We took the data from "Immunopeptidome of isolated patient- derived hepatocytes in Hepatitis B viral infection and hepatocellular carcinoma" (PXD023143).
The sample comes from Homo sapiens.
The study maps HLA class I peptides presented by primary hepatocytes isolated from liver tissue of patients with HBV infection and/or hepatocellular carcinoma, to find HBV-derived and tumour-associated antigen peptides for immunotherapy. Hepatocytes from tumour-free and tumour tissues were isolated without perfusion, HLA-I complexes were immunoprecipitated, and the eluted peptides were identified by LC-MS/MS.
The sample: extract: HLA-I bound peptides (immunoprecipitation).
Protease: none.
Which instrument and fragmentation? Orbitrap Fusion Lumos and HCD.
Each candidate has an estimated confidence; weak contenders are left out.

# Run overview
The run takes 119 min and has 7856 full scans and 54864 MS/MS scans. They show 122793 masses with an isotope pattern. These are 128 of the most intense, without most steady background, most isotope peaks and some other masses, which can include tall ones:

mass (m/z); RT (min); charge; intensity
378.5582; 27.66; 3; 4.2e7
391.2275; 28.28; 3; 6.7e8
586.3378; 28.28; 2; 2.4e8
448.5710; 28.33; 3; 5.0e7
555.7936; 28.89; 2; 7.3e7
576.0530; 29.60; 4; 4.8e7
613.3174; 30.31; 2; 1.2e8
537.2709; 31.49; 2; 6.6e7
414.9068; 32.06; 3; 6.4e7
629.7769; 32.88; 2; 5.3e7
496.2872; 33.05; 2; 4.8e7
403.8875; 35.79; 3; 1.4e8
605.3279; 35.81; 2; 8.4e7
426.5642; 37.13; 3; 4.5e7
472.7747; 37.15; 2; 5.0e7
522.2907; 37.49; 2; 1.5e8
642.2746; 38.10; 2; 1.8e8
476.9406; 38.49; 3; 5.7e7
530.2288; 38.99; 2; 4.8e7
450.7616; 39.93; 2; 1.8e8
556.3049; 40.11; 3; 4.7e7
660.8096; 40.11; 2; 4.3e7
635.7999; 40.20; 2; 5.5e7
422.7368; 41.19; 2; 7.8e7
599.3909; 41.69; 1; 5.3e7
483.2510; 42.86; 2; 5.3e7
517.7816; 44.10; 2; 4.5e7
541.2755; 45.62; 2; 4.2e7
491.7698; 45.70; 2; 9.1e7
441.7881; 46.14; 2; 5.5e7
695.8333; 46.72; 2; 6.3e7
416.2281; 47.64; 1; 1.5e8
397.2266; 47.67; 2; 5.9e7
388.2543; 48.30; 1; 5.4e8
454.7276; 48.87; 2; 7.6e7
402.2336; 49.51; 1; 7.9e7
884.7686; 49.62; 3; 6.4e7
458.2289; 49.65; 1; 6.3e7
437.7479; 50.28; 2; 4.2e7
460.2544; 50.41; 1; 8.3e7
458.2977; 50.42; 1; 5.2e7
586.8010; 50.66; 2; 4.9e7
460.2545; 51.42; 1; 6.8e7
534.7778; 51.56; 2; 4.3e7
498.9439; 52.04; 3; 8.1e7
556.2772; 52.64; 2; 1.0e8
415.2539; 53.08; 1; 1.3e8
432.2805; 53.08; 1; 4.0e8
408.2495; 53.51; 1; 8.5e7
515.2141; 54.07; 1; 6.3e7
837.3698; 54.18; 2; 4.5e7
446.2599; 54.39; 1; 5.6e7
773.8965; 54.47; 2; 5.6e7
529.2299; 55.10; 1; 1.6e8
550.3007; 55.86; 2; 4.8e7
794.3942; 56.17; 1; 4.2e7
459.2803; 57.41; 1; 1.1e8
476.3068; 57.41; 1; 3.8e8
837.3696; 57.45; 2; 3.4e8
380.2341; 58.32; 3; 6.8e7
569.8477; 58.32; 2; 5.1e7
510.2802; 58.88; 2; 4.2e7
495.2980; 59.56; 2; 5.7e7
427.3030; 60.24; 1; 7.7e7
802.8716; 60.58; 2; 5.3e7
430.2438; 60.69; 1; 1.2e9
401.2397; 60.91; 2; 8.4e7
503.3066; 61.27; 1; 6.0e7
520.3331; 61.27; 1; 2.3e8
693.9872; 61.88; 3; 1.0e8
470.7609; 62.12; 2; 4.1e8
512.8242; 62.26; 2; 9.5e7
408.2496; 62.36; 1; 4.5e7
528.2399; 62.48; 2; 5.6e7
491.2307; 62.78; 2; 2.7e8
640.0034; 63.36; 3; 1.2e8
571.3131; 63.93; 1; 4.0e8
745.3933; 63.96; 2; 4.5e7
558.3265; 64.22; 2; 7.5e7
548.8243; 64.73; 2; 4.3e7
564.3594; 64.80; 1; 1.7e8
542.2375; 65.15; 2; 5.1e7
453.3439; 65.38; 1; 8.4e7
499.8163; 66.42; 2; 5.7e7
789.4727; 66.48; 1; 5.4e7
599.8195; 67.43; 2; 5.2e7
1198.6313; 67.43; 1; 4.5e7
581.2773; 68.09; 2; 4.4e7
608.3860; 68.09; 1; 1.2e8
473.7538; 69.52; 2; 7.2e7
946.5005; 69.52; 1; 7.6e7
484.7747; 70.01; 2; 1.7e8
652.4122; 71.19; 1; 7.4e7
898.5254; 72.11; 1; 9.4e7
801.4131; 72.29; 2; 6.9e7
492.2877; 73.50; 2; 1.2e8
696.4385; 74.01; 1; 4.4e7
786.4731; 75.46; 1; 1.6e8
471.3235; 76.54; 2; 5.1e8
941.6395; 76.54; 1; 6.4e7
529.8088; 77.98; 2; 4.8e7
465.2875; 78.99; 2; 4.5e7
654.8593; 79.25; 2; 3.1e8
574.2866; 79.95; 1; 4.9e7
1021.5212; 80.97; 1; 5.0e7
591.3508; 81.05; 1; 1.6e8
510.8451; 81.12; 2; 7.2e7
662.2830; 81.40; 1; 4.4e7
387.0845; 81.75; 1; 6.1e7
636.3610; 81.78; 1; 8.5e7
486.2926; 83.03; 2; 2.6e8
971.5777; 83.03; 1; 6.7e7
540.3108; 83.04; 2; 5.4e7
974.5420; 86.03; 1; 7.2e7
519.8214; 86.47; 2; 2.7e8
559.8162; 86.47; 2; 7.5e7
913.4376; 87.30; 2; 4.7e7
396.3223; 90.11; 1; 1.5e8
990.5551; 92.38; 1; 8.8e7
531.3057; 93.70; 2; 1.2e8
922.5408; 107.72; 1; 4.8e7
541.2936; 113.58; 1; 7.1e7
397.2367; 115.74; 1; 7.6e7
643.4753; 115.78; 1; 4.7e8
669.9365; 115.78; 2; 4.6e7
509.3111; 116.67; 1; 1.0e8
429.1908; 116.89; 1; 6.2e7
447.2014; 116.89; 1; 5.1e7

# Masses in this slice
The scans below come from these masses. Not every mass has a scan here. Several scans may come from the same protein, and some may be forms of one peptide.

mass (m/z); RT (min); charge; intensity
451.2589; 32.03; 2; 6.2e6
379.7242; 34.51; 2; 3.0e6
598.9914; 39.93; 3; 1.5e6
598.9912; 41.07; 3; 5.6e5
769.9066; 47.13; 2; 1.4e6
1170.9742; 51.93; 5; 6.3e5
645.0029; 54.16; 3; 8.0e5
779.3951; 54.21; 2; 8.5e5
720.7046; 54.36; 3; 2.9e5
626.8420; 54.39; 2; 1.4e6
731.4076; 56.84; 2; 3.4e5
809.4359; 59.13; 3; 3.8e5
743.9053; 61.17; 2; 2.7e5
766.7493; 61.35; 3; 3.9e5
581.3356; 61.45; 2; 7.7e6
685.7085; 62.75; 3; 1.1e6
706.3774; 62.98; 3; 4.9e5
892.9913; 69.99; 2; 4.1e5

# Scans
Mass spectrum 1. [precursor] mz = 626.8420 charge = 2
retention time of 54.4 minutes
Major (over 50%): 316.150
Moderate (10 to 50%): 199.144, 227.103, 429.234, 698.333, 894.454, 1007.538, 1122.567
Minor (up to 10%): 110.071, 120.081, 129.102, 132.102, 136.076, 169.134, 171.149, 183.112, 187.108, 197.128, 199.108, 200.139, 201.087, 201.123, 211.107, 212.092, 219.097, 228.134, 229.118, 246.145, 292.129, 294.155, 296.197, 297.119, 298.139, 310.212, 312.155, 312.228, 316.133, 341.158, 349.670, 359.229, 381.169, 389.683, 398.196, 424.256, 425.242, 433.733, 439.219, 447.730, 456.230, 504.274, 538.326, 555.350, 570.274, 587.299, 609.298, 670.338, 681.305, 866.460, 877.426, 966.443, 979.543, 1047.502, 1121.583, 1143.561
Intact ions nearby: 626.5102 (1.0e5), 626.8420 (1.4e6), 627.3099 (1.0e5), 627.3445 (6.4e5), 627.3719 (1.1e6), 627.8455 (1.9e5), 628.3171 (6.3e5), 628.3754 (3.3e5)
Best candidate: NRGQNQPVLNI (prob. 99%)
From: Carbamoyl-phosphate synthase [ammonia], mitochondrial (CPS1, P31327)
Explained peaks:
ion	m/z
y1	132.102
y2-H2O	228.134
y2-NH3	229.118
y2	246.145
internal-PVL	310.212
b6-NH3²⁺	341.158
b6²⁺	349.670
y3	359.229
b7-NH3²⁺	389.683
b7²⁺	398.196
internal-PVLN	424.256
b8-NH3²⁺	439.219
b8²⁺	447.730
b4	456.230
b9²⁺	504.274
y5-NH3	538.326
y5	555.350
b5	570.274
a6	670.338
b6-NH3	681.305
b6	698.333
a8	866.460
b8-NH3	877.426
b8	894.454
a9	979.543
b9	1007.538
b10	1121.583

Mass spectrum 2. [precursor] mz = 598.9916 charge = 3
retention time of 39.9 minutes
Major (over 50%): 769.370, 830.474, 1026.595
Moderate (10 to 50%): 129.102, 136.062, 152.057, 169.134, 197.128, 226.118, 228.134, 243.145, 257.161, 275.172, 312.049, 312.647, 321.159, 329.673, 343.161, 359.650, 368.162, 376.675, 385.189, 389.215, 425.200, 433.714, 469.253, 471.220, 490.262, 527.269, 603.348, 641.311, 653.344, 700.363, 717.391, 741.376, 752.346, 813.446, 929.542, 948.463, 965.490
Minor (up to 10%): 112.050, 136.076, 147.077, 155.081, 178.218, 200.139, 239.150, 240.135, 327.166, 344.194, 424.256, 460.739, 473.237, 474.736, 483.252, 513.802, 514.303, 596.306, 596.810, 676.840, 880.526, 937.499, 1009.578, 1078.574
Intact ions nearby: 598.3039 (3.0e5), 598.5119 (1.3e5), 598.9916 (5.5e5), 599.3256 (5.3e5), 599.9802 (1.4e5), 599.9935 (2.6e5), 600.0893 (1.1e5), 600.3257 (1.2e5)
Best candidate: ANRGQNQPVLNITNKQ (prob. 99%)
From: Carbamoyl-phosphate synthase [ammonia], mitochondrial (CPS1, P31327)
Explained peaks:
ion	m/z
y1	147.077
internal-PV-CO	169.134
internal-PV	197.128
internal-LN-CO	200.139
internal-QP	226.118
internal-LN	228.134
internal-NK	243.145
y2-H2O	257.161
y2	275.172
b6-NH3²⁺	312.647
b6²⁺	321.159
internal-TNK	344.194
b7-NH3²⁺	376.675
b7²⁺	385.189
y3	389.215
internal-PVLN	424.256
b8-NH3²⁺	425.200
b8²⁺	433.714
y4-NH3	473.237
b9-NH3²⁺	474.736
b9²⁺	483.252
y4	490.262
y9²⁺	513.802
y9²⁺+i	514.303
b5	527.269
b11²⁺	596.810
y5	603.348
b6	641.311
y6-NH3	700.363
y6	717.391
a7	741.376
b7-NH3	752.346
b7	769.370
y7-NH3	813.446
y7	830.474
y8	929.542
a9	937.499
b9-NH3	948.463
b9	965.490
y9-NH3	1009.578
y9	1026.595
b10	1078.574

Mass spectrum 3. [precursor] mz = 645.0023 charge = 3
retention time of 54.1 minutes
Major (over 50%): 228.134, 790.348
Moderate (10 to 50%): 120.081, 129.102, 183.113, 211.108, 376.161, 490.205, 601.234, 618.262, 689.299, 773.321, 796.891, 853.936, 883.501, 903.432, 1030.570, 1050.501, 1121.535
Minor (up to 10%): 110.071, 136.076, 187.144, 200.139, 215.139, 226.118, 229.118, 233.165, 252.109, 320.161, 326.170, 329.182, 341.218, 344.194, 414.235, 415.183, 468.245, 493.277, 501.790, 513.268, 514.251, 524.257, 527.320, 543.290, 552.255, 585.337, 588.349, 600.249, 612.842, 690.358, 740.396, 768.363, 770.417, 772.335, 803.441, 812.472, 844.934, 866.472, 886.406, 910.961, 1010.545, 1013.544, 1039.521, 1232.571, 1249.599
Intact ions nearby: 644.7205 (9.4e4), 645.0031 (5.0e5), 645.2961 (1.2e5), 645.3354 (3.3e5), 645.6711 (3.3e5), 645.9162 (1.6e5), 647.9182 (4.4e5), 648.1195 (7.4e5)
Best candidate: LNITNKQAFITAQNHGY (prob. 99%)
From: Carbamoyl-phosphate synthase [ammonia], mitochondrial (CPS1, P31327)
Explained peaks:
ion	m/z
imm H	110.071
imm F	120.081
imm Y	136.076
internal-IT-CO	187.144
a2	200.139
b2-NH3	211.108
internal-IT	215.139
b2	228.134
internal-NH	252.109
internal-NIT	329.182
b3	341.218
internal-TNK	344.194
y3	376.161
internal-ITAQ	414.235
y4	490.205
y5-NH3	601.234
y5	618.262
y6	689.299
b14-H2O²⁺	770.417
y7-H2O	772.335
y7-NH3	773.321
y7	790.348
y14²⁺	796.891
b8-NH3	866.472
b8	883.501
y8-NH3	886.406
y8	903.432
b9-NH3	1013.544
b9	1030.570
y9	1050.501
y10	1121.535
y11-NH3	1232.571
y11	1249.599

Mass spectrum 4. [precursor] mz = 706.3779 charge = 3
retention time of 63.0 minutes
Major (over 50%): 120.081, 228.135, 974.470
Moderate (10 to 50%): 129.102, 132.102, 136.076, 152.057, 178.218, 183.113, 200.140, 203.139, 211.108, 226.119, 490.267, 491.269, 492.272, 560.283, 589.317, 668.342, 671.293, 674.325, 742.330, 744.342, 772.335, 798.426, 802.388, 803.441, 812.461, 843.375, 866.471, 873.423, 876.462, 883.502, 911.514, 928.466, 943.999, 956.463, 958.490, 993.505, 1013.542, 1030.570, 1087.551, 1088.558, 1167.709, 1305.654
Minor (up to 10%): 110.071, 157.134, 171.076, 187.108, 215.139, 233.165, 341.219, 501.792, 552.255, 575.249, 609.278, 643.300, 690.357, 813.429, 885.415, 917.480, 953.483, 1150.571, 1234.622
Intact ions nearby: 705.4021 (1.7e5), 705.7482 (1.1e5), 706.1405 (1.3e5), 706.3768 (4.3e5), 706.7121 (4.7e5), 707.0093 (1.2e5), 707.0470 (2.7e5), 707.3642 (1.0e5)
Against scan 3, the neutral mass is about 184.13 Da heavier. The peaks in common include that scan's b2, b3, b8 and b9. Moved by the same mass: scan 3's y3 to 560.283 (y5 here), y4 to 674.325 (y6 here), y5 to 802.388 (y7 here), y6 to 873.423 (y8 here), y7 to 974.470 (y9 here).
Best candidate: LNITNKQAFITAQNHGYAL (prob. 99%)
From: Carbamoyl-phosphate synthase [ammonia], mitochondrial (CPS1, P31327)
Explained peaks:
ion	m/z
imm H	110.071
imm F	120.081
y1	132.102
imm Y	136.076
a2	200.140
y2	203.139
b2-NH3	211.108
internal-IT	215.139
b2	228.135
b3	341.219
y5	560.283
y6	674.325
y7	802.388
b7	812.461
b8-NH3	866.471
y8	873.423
b16²⁺	876.462
b8	883.502
y9-H2O	956.463
y9	974.470
b9-NH3	1013.542
b9	1030.570
y10	1087.551
y10+i	1088.558
y11	1234.622
y12	1305.654

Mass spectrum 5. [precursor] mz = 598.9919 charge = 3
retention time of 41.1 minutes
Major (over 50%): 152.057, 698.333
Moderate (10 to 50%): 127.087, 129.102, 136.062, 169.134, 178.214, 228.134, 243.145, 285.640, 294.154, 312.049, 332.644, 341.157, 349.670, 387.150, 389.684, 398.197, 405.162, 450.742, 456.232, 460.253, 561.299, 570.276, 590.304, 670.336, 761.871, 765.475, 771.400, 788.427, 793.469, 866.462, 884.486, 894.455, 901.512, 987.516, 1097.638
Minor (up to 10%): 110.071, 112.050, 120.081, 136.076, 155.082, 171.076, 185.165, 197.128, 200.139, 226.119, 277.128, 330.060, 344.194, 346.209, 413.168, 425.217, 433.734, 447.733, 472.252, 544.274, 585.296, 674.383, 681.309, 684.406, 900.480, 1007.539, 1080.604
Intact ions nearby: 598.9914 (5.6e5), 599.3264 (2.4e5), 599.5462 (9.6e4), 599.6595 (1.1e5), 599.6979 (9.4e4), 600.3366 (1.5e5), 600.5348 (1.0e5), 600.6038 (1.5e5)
Relative to scan 1, this peptide measures about 542.28 Da heavier. The peaks in common include scan 1's b4, b5, b6, b6²⁺, b7²⁺, b8, b8²⁺ and b9. Moved by the same mass: that scan's y1 to 674.383 (y6 here), y2 to 788.427 (y7 here), y3 to 901.512 (y8 here), y5 to 1097.638 (y10 here).
Best candidate: NRGQNQPVLNITNKQA (prob. 99%)
From: Carbamoyl-phosphate synthase [ammonia], mitochondrial (CPS1, P31327)
Explained peaks:
ion	m/z
internal-PV-CO	169.134
internal-PV	197.128
internal-LN-CO	200.139
internal-QP	226.119
internal-LN	228.134
internal-NK	243.145
b5-NH3²⁺	277.128
b5²⁺	285.640
b6-NH3²⁺	341.157
internal-TNK	344.194
y3	346.209
b6²⁺	349.670
b7-NH3²⁺	389.684
b7²⁺	398.197
b8²⁺	447.733
b4	456.232
y4	460.253
internal-TNKQ	472.252
y5-NH3	544.274
y5	561.299
b5	570.276
a6	670.336
y6	674.383
b6-NH3	681.309
b6	698.333
y7-NH3	771.400
y7	788.427
a8	866.462
y8-NH3	884.486
b8	894.455
y8	901.512
b9	1007.539
y10-NH3	1080.604
y10	1097.638

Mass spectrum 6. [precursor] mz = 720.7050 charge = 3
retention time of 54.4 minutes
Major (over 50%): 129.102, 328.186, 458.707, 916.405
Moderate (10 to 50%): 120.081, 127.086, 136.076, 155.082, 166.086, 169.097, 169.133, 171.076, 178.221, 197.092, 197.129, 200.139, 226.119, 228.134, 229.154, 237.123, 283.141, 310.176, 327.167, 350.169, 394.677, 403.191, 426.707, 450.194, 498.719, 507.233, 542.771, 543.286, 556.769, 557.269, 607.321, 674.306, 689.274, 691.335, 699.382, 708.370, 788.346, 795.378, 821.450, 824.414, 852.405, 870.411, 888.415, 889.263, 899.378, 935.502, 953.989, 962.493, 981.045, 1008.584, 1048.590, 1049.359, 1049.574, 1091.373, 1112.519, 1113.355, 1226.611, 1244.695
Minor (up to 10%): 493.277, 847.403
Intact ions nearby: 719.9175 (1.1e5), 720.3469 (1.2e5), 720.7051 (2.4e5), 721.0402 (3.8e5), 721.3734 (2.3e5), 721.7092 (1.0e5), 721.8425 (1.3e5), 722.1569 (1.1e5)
Best candidate: M(+15.99)ANRGQNQPVLNITNKQAF (prob. 99%)
From: Carbamoyl-phosphate synthase [ammonia], mitochondrial (CPS1, P31327)
Explained peaks:
ion	m/z
imm F	120.081
b2-CH4SO	155.082
y1	166.086
internal-PV-CO	169.133
internal-PV	197.129
internal-LN-CO	200.139
internal-QP	226.119
internal-LN	228.134
y2	237.123
b7²⁺	394.677
b8-NH3²⁺	450.194
b8²⁺	458.707
y4	493.277
b9-NH3²⁺	498.719
b9²⁺	507.233
b10²⁺	556.769
b10²⁺+i	557.269
y5	607.321
b6	674.306
y6-NH3	691.335
y6	708.370
b7	788.346
y7	821.450
b8-CH4SO	852.405
a8	888.415
b8-NH3	899.378
b8	916.405
y8	935.502
b17-NH3²⁺	953.989
b17²⁺	962.493
y9	1048.590
b10	1112.519
y11	1244.695

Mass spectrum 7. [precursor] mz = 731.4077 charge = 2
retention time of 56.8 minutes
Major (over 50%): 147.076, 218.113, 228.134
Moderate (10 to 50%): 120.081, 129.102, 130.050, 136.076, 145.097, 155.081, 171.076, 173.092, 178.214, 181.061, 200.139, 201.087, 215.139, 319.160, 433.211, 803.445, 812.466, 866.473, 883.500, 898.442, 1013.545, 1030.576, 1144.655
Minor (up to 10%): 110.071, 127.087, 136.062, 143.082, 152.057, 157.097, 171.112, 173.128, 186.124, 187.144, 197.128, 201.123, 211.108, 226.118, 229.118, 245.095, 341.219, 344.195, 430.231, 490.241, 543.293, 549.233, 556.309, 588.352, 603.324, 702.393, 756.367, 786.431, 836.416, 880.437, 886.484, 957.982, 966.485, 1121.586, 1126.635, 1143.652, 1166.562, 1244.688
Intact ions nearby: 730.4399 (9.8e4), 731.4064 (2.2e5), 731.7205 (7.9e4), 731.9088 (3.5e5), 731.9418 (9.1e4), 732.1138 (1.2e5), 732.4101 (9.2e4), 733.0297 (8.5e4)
Against scan 3, the neutral mass is about 471.18 Da lighter. Shared peaks include that scan's b2, b3, b8 and b9. Moved by the same mass: that scan's y5 to 147.076 (y1 here), y6 to 218.113 (y2 here), y7 to 319.160 (y3 here).
Best candidate: LNITNKQAFITAQ (prob. 99%)
From: Carbamoyl-phosphate synthase [ammonia], mitochondrial (CPS1, P31327)
Explained peaks:
ion	m/z
imm F	120.081
y1-NH3	130.050
internal-TA-CO	145.097
y1	147.076
internal-TA-H2O	155.081
internal-TA	173.092
internal-IT-CO	187.144
internal-IT-H2O	197.128
a2	200.139
y2-NH3	201.087
b2-NH3	211.108
internal-IT	215.139
y2	218.113
b2	228.134
y3	319.160
b3	341.219
internal-TNK	344.195
b5	556.309
b7	812.466
b8-NH3	866.473
b8	883.500
b9-NH3	1013.545
b9	1030.576
y10	1121.586
b10-NH3	1126.635
b10	1143.652
b10+i	1144.655
b11	1244.688

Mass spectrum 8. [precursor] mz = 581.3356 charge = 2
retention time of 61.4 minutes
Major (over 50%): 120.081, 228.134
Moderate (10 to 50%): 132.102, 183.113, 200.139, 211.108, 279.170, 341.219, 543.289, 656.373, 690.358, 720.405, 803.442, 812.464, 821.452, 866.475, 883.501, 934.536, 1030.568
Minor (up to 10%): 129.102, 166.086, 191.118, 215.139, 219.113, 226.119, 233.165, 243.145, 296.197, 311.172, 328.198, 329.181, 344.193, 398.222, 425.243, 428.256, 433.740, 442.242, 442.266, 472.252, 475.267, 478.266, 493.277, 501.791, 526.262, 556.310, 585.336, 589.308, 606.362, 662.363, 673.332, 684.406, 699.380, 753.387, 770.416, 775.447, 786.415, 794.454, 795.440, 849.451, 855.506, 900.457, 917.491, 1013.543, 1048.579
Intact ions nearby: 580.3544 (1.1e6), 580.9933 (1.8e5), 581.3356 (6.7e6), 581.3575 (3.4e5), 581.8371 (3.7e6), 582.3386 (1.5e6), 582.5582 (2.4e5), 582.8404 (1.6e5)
Compared with scan 7, the neutral mass is about 300.14 Da lighter. Shared peaks include scan 7's b2, b3, b5, b7, b8 and b9. Moved by the same mass: that scan's y10 to 821.452 (y7 here).
Best candidate: LNITNKQAFI (prob. 99%)
From: Carbamoyl-phosphate synthase [ammonia], mitochondrial (CPS1, P31327)
Explained peaks:
ion	m/z
imm F	120.081
y1	132.102
internal-AF-CO	191.118
a2	200.139
b2-NH3	211.108
internal-IT	215.139
internal-AF	219.113
b2	228.134
internal-NK	243.145
y2	279.170
internal-NIT-H2O	311.172
internal-KQA	328.198
internal-NIT	329.181
b3	341.219
internal-TNK	344.193
b7-NH3²⁺	398.222
b4-NH3	425.243
b8-NH3²⁺	433.740
internal-NKQA	442.242
b4	442.266
internal-TNKQ	472.252
internal-KQAF	475.267
y4	478.266
b5	556.310
y5	606.362
b6	684.406
y6	720.405
b7-H2O	794.454
b7-NH3	795.440
y7-H2O	803.442
b7	812.464
y7	821.452
a8	855.506
b8-NH3	866.475
b8	883.501
y8	934.536
b9-NH3	1013.543
b9	1030.568
y9	1048.579

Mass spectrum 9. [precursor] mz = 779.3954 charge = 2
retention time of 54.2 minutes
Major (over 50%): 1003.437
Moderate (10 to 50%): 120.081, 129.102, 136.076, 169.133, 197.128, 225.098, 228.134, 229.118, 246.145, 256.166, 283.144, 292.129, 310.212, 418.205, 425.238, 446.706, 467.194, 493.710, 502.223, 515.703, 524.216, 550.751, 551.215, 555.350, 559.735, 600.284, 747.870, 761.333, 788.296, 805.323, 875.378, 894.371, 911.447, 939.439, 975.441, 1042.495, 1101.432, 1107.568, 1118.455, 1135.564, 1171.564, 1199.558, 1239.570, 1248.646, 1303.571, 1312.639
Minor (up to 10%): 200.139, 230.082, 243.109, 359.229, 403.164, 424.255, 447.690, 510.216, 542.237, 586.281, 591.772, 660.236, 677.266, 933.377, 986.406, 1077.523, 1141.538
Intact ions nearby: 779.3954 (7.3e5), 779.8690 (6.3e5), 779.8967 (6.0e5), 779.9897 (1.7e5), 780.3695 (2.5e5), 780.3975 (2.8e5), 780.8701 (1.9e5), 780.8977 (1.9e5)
Compared with scan 1, the neutral mass is about 305.11 Da heavier. The peaks in common include that scan's y2, y3 and y5. Shifted by that mass, divided by the ion's charge: that scan's b4 to 761.333 (b7 here), b5 to 875.378 (b8 here), b6 to 1003.437 (b9 here), b6²⁺ to 502.223 (b9²⁺ here), b7²⁺ to 550.751 (b10²⁺ here).
Best candidate: SM(+15.99)ANRGQNQPVLNI (prob. 90%)
From: Carbamoyl-phosphate synthase [ammonia], mitochondrial (CPS1, P31327)
Explained peaks:
ion	m/z
y2-H2O	228.134
y2-NH3	229.118
y2	246.145
internal-PVL	310.212
y3	359.229
internal-PVLN	424.255
b9-NH3²⁺	493.710
b9²⁺	502.223
b10-NH3²⁺	542.237
b10²⁺	550.751
y5	555.350
b11-NH3²⁺	591.772
b11²⁺	600.284
b7	761.333
b8	875.378
b9-CH4SO	939.439
a9	975.441
b9-NH3	986.406
b9	1003.437
b11-CH4SO	1135.564
a11	1171.564
b11	1199.558
b12-CH4SO	1248.646
b12	1312.639

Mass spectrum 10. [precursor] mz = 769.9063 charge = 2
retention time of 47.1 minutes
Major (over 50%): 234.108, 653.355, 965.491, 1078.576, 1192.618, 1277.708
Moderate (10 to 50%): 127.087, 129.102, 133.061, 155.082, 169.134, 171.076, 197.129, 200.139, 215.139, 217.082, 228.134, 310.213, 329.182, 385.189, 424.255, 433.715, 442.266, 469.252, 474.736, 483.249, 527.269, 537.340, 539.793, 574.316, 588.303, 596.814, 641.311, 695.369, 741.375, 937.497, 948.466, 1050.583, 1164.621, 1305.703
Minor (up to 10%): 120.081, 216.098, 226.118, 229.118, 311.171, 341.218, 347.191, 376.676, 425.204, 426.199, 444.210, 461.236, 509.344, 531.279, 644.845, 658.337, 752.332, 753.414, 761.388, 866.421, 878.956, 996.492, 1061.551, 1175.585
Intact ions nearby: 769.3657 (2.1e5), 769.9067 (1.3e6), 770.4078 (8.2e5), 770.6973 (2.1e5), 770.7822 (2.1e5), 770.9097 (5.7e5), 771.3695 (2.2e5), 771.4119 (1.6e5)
Compared with scan 2, the neutral mass is about 256.15 Da lighter. The peaks in common include scan 2's b5, b6, b7²⁺, b8²⁺, b9, b9²⁺, b10 and b11²⁺. Shifted by that mass: scan 2's y3 to 133.061 (y1 here), y4 to 234.108 (y2 here), y5 to 347.191 (y3 here), y6 to 461.236 (y4 here), y7 to 574.316 (y5 here).
Best candidate: ANRGQNQPVLNITN (prob. 99%)
From: Carbamoyl-phosphate synthase [ammonia], mitochondrial (CPS1, P31327)
Explained peaks:
ion	m/z
y1	133.061
internal-PV-CO	169.134
internal-PV	197.129
internal-LN-CO	200.139
internal-IT	215.139
y2-H2O	216.098
y2-NH3	217.082
internal-QP	226.118
internal-LN	228.134
y2	234.108
internal-PVL	310.213
y3-H2O	329.182
internal-LNI	341.218
y3	347.191
b7-NH3²⁺	376.676
b7²⁺	385.189
internal-PVLN	424.255
b8-NH3²⁺	425.204
b8²⁺	433.715
internal-LNIT	442.266
y4-NH3	444.210
y4	461.236
b9-NH3²⁺	474.736
b9²⁺	483.249
b5	527.269
b10-NH3²⁺	531.279
internal-PVLNI	537.340
b10²⁺	539.793
y5	574.316
b11-NH3²⁺	588.303
b11²⁺	596.814
b6	641.311
b12-NH3²⁺	644.845
b12²⁺	653.355
b13-NH3²⁺	695.369
y7-NH3	753.414
precursor-NH3²⁺	761.388
b8	866.421
a9	937.497
b9-NH3	948.466
b9	965.491
a10	1050.583
b10-NH3	1061.551
b10	1078.576
a11	1164.621
b11-NH3	1175.585
b11	1192.618
a12	1277.708
b12	1305.703

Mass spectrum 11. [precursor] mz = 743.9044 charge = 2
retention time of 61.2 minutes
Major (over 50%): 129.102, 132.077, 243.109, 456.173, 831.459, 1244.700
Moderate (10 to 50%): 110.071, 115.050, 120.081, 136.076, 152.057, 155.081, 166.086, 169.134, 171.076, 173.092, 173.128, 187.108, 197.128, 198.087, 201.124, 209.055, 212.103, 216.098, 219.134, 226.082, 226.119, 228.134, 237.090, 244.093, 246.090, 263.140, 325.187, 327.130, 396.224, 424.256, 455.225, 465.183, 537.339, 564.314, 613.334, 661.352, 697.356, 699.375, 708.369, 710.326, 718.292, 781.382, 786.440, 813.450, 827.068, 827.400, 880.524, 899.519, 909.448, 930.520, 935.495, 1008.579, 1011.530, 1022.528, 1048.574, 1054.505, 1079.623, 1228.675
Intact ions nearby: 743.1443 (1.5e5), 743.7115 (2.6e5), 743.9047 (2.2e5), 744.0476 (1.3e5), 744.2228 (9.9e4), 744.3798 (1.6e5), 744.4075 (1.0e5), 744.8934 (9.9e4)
Against scan 6, this peptide measures about 673.30 Da lighter. Recurring here: scan 6's y1, y6, y8, y9 and y11. Moved by the same mass: scan 6's b8 to 243.109 (b2 here).
Best candidate: NQPVLNITNKQAF (prob. 90%)
From: Carbamoyl-phosphate synthase [ammonia], mitochondrial (CPS1, P31327)
Explained peaks:
ion	m/z
imm F	120.081
y1	166.086
b2-NH3	226.082
b2	243.109
internal-QPV	325.187
internal-PVLN	424.256
internal-PVLNI	537.339
y6	708.369
y8	935.495
y9	1048.574
y11	1244.700

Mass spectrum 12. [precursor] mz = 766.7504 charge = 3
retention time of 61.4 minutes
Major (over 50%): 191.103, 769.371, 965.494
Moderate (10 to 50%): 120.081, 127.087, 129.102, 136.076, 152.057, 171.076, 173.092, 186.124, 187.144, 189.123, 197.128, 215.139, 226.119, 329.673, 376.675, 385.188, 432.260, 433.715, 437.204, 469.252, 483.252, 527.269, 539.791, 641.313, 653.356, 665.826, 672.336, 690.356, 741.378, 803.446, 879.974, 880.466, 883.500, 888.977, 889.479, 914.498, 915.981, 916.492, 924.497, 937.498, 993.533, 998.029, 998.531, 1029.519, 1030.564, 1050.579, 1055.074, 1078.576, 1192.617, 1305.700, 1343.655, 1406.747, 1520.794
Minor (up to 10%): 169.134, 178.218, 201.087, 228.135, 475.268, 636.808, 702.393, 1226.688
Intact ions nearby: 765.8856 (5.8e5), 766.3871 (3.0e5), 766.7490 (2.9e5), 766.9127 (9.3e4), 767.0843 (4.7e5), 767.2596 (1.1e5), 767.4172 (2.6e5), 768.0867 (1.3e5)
Against scan 2, this peptide measures about 503.28 Da heavier. Shared peaks include that scan's b5, b6, b7, b7²⁺, b8²⁺, b9, b9²⁺ and b10. Shifted by that mass: that scan's y4 to 993.533 (y9 here).
Best candidate: ANRGQNQPVLNITNKQAFITA (prob. 99%)
From: Carbamoyl-phosphate synthase [ammonia], mitochondrial (CPS1, P31327)
Explained peaks:
ion	m/z
imm F	120.081
internal-PV-CO	169.134
y2-H2O	173.092
internal-IT-CO	187.144
y2	191.103
internal-PV	197.128
internal-IT	215.139
internal-QP	226.119
internal-LN	228.135
b7-NH3²⁺	376.675
b7²⁺	385.188
b8²⁺	433.715
internal-KQAF	475.268
b9²⁺	483.252
b5	527.269
b10²⁺	539.791
b6	641.313
b12²⁺	653.356
a7	741.378
b7	769.371
b16-H2O²⁺	879.974
b16-NH3²⁺	880.466
b16²⁺	888.977
b16²⁺+i	889.479
b17-NH3²⁺	915.981
b17²⁺	924.497
a9	937.498
b9	965.494
y9	993.533
b18²⁺	998.029
b18²⁺+i	998.531
a10	1050.579
b10	1078.576
b11	1192.617
b12	1305.700
b13	1406.747
b14	1520.794

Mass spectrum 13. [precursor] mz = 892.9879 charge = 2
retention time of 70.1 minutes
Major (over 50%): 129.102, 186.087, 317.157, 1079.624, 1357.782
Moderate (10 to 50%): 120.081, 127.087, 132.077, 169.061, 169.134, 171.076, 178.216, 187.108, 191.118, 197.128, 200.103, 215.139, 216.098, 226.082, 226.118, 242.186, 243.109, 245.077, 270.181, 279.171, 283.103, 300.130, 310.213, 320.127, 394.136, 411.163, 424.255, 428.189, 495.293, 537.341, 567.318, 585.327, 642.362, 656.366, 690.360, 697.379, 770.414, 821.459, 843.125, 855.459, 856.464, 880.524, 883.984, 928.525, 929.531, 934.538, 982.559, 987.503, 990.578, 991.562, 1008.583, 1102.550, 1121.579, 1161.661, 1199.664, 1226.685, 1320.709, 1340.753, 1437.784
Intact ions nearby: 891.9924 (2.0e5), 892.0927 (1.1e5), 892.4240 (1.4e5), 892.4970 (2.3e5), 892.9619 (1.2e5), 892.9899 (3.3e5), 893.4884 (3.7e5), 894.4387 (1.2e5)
Compared with scan 8, the neutral mass is about 623.30 Da heavier. Recurring here: that scan's y2, y7 and y8.
Best candidate: GQNQPVLNITNKQAFI (prob. 90%)
From: Carbamoyl-phosphate synthase [ammonia], mitochondrial (CPS1, P31327)
Explained peaks:
ion	m/z
imm F	120.081
b2-NH3	169.061
b2	186.087
y2	279.171
b3-NH3	283.103
b3	300.130
internal-PVL	310.213
b4-NH3	411.163
internal-PVLN	424.255
b4	428.189
internal-PVLNI	537.341
y7	821.459
precursor-H2O²⁺	883.984
y8	934.538
y10	1161.661
y12-NH3	1340.753
y12	1357.782
Probable co-eluting peptide: DELKVAQAPWKAVNTL/2 at m/z 891.99, with b2 245.077, b5 585.327, b6 656.366, b8 855.459, y8 928.525

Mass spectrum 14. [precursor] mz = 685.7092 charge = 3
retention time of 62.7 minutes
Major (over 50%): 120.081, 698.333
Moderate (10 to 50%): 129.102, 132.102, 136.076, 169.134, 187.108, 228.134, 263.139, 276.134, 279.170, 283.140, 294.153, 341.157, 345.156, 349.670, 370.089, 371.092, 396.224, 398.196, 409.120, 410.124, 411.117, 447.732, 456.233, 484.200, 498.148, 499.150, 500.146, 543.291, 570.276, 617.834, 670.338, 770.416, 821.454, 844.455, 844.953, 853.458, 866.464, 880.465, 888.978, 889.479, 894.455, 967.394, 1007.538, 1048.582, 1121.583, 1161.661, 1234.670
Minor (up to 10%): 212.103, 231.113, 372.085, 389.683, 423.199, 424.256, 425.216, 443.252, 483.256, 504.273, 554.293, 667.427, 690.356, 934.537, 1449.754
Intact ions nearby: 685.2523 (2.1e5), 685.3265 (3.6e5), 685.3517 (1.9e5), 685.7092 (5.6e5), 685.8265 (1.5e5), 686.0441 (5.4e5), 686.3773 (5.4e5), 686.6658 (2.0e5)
Against scan 5, the neutral mass is about 260.15 Da heavier. Shared peaks include that scan's b4, b5, b6, b6²⁺, b7²⁺, b8, b8²⁺ and b9. Moved by the same mass: scan 5's y5 to 821.454 (y7 here), y6 to 934.537 (y8 here), y7 to 1048.582 (y9 here), y8 to 1161.661 (y10 here).
Best candidate: NRGQNQPVLNITNKQAFI (prob. 99%)
From: Carbamoyl-phosphate synthase [ammonia], mitochondrial (CPS1, P31327)
Explained peaks:
ion	m/z
imm F	120.081
y1	132.102
internal-LN	228.134
y2	279.170
b6-NH3²⁺	341.157
b6²⁺	349.670
b7-NH3²⁺	389.683
b7²⁺	398.196
internal-PVLN	424.256
b8²⁺	447.732
b4	456.233
b9²⁺	504.273
b5	570.276
b11²⁺	617.834
a6	670.338
b6	698.333
y7	821.454
b15-H2O²⁺	844.455
b15-NH3²⁺	844.953
b15²⁺	853.458
a8	866.464
b16-NH3²⁺	880.465
b16²⁺	888.978
b16²⁺+i	889.479
b8	894.455
y8	934.537
b9	1007.538
y9	1048.582
b10	1121.583
y10	1161.661
b11	1234.670
b13	1449.754

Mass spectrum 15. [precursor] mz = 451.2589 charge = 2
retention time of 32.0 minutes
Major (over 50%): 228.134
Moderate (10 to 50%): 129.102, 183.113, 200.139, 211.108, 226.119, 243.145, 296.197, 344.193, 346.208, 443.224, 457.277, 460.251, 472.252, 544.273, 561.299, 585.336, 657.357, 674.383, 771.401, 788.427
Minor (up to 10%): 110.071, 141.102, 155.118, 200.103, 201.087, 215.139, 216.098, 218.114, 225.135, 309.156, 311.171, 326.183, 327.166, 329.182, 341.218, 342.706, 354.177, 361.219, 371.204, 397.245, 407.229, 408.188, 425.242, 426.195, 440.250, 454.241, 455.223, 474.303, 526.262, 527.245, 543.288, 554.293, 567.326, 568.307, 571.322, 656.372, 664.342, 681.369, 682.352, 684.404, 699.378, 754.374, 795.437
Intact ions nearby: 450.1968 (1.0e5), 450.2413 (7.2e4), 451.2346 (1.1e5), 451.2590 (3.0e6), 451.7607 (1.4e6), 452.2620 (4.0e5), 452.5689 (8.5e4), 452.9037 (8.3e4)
Compared with scan 8, the neutral mass is about 260.15 Da lighter. Shared peaks include that scan's b2, b3 and b6. Moved by the same mass: that scan's y4 to 218.114 (y2 here), y5 to 346.208 (y3 here), y6 to 460.251 (y4 here), y7 to 561.299 (y5 here), y8 to 674.383 (y6 here).
Best candidate: LNITNKQA (prob. 99%)
From: Carbamoyl-phosphate synthase [ammonia], mitochondrial (CPS1, P31327)
Explained peaks:
ion	m/z
y2-H2O	200.103
a2	200.139
y2-NH3	201.087
b2-NH3	211.108
internal-IT	215.139
internal-TN	216.098
y2	218.114
b2	228.134
internal-NK	243.145
internal-TNK-H2O	326.183
y3-NH3	329.182
b3	341.218
b6²⁺	342.706
internal-TNK	344.193
y3	346.208
internal-NKQ	371.204
b4-NH3	425.242
y4-NH3	443.224
internal-ITNK	457.277
y4	460.251
internal-TNKQ	472.252
y5-H2O	543.288
y5-NH3	544.273
y5	561.299
y6-H2O	656.372
y6-NH3	657.357
y6	674.383
b6	684.404
y7-NH3	771.401
y7	788.427
b7-NH3	795.437

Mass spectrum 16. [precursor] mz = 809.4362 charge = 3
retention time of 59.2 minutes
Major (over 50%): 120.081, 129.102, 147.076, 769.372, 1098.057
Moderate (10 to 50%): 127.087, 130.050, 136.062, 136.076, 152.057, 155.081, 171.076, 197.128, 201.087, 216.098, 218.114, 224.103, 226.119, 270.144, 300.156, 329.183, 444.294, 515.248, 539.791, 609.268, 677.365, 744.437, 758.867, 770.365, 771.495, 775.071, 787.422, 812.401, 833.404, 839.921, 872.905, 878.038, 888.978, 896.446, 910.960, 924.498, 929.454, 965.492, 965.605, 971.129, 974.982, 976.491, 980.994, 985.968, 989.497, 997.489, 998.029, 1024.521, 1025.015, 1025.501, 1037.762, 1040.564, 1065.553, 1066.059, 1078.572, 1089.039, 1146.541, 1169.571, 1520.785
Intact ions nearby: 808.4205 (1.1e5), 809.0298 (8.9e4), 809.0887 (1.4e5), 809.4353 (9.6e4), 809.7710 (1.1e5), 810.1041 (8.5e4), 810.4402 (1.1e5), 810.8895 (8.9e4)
Against scan 12, the neutral mass is about 128.06 Da heavier. The peaks in common include scan 12's b7, b9, b10, b10²⁺, b14, b16²⁺, b17²⁺ and b18²⁺.
Best candidate: ANRGQNQPVLNITNKQAFITAQ (prob. 90%)
From: Carbamoyl-phosphate synthase [ammonia], mitochondrial (CPS1, P31327)
Explained peaks:
ion	m/z
imm F	120.081
y1-NH3	130.050
y1	147.076
y2-NH3	201.087
y2	218.114
internal-NIT	329.183
b10²⁺	539.791
b7	769.372
b16²⁺	888.978
b17²⁺	924.498
b9	965.492
b18²⁺	998.029
b10	1078.572
b14	1520.785

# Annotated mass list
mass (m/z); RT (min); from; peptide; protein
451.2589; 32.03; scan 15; LNITNKQA; CPS1
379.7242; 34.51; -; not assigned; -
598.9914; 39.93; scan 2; ANRGQNQPVLNITNKQ; CPS1
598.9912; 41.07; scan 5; NRGQNQPVLNITNKQA; CPS1
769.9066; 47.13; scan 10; ANRGQNQPVLNITN; CPS1
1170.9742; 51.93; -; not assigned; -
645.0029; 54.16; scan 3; LNITNKQAFITAQNHGY; CPS1
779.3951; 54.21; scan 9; SM(+15.99)ANRGQNQPVLNI; CPS1
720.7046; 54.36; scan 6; M(+15.99)ANRGQNQPVLNITNKQAF; CPS1
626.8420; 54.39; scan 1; NRGQNQPVLNI; CPS1
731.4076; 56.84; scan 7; LNITNKQAFITAQ; CPS1
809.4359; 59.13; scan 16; ANRGQNQPVLNITNKQAFITAQ; CPS1
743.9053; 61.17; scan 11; NQPVLNITNKQAF; CPS1
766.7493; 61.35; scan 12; ANRGQNQPVLNITNKQAFITA; CPS1
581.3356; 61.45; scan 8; LNITNKQAFI; CPS1
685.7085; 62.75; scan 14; NRGQNQPVLNITNKQAFI; CPS1
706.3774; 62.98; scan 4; LNITNKQAFITAQNHGYAL; CPS1
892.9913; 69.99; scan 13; GQNQPVLNITNKQAFI; CPS1

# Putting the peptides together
- Scans 1, 2, 3, 4, 5, 6, 7, 8, 9, 10, 11, 12, 13, 14, 15 and 16: 16 peptides of Carbamoyl-phosphate synthase [ammonia], mitochondrial (CPS1, P31327). These scans cover residues 312-341 of its 1500 residues.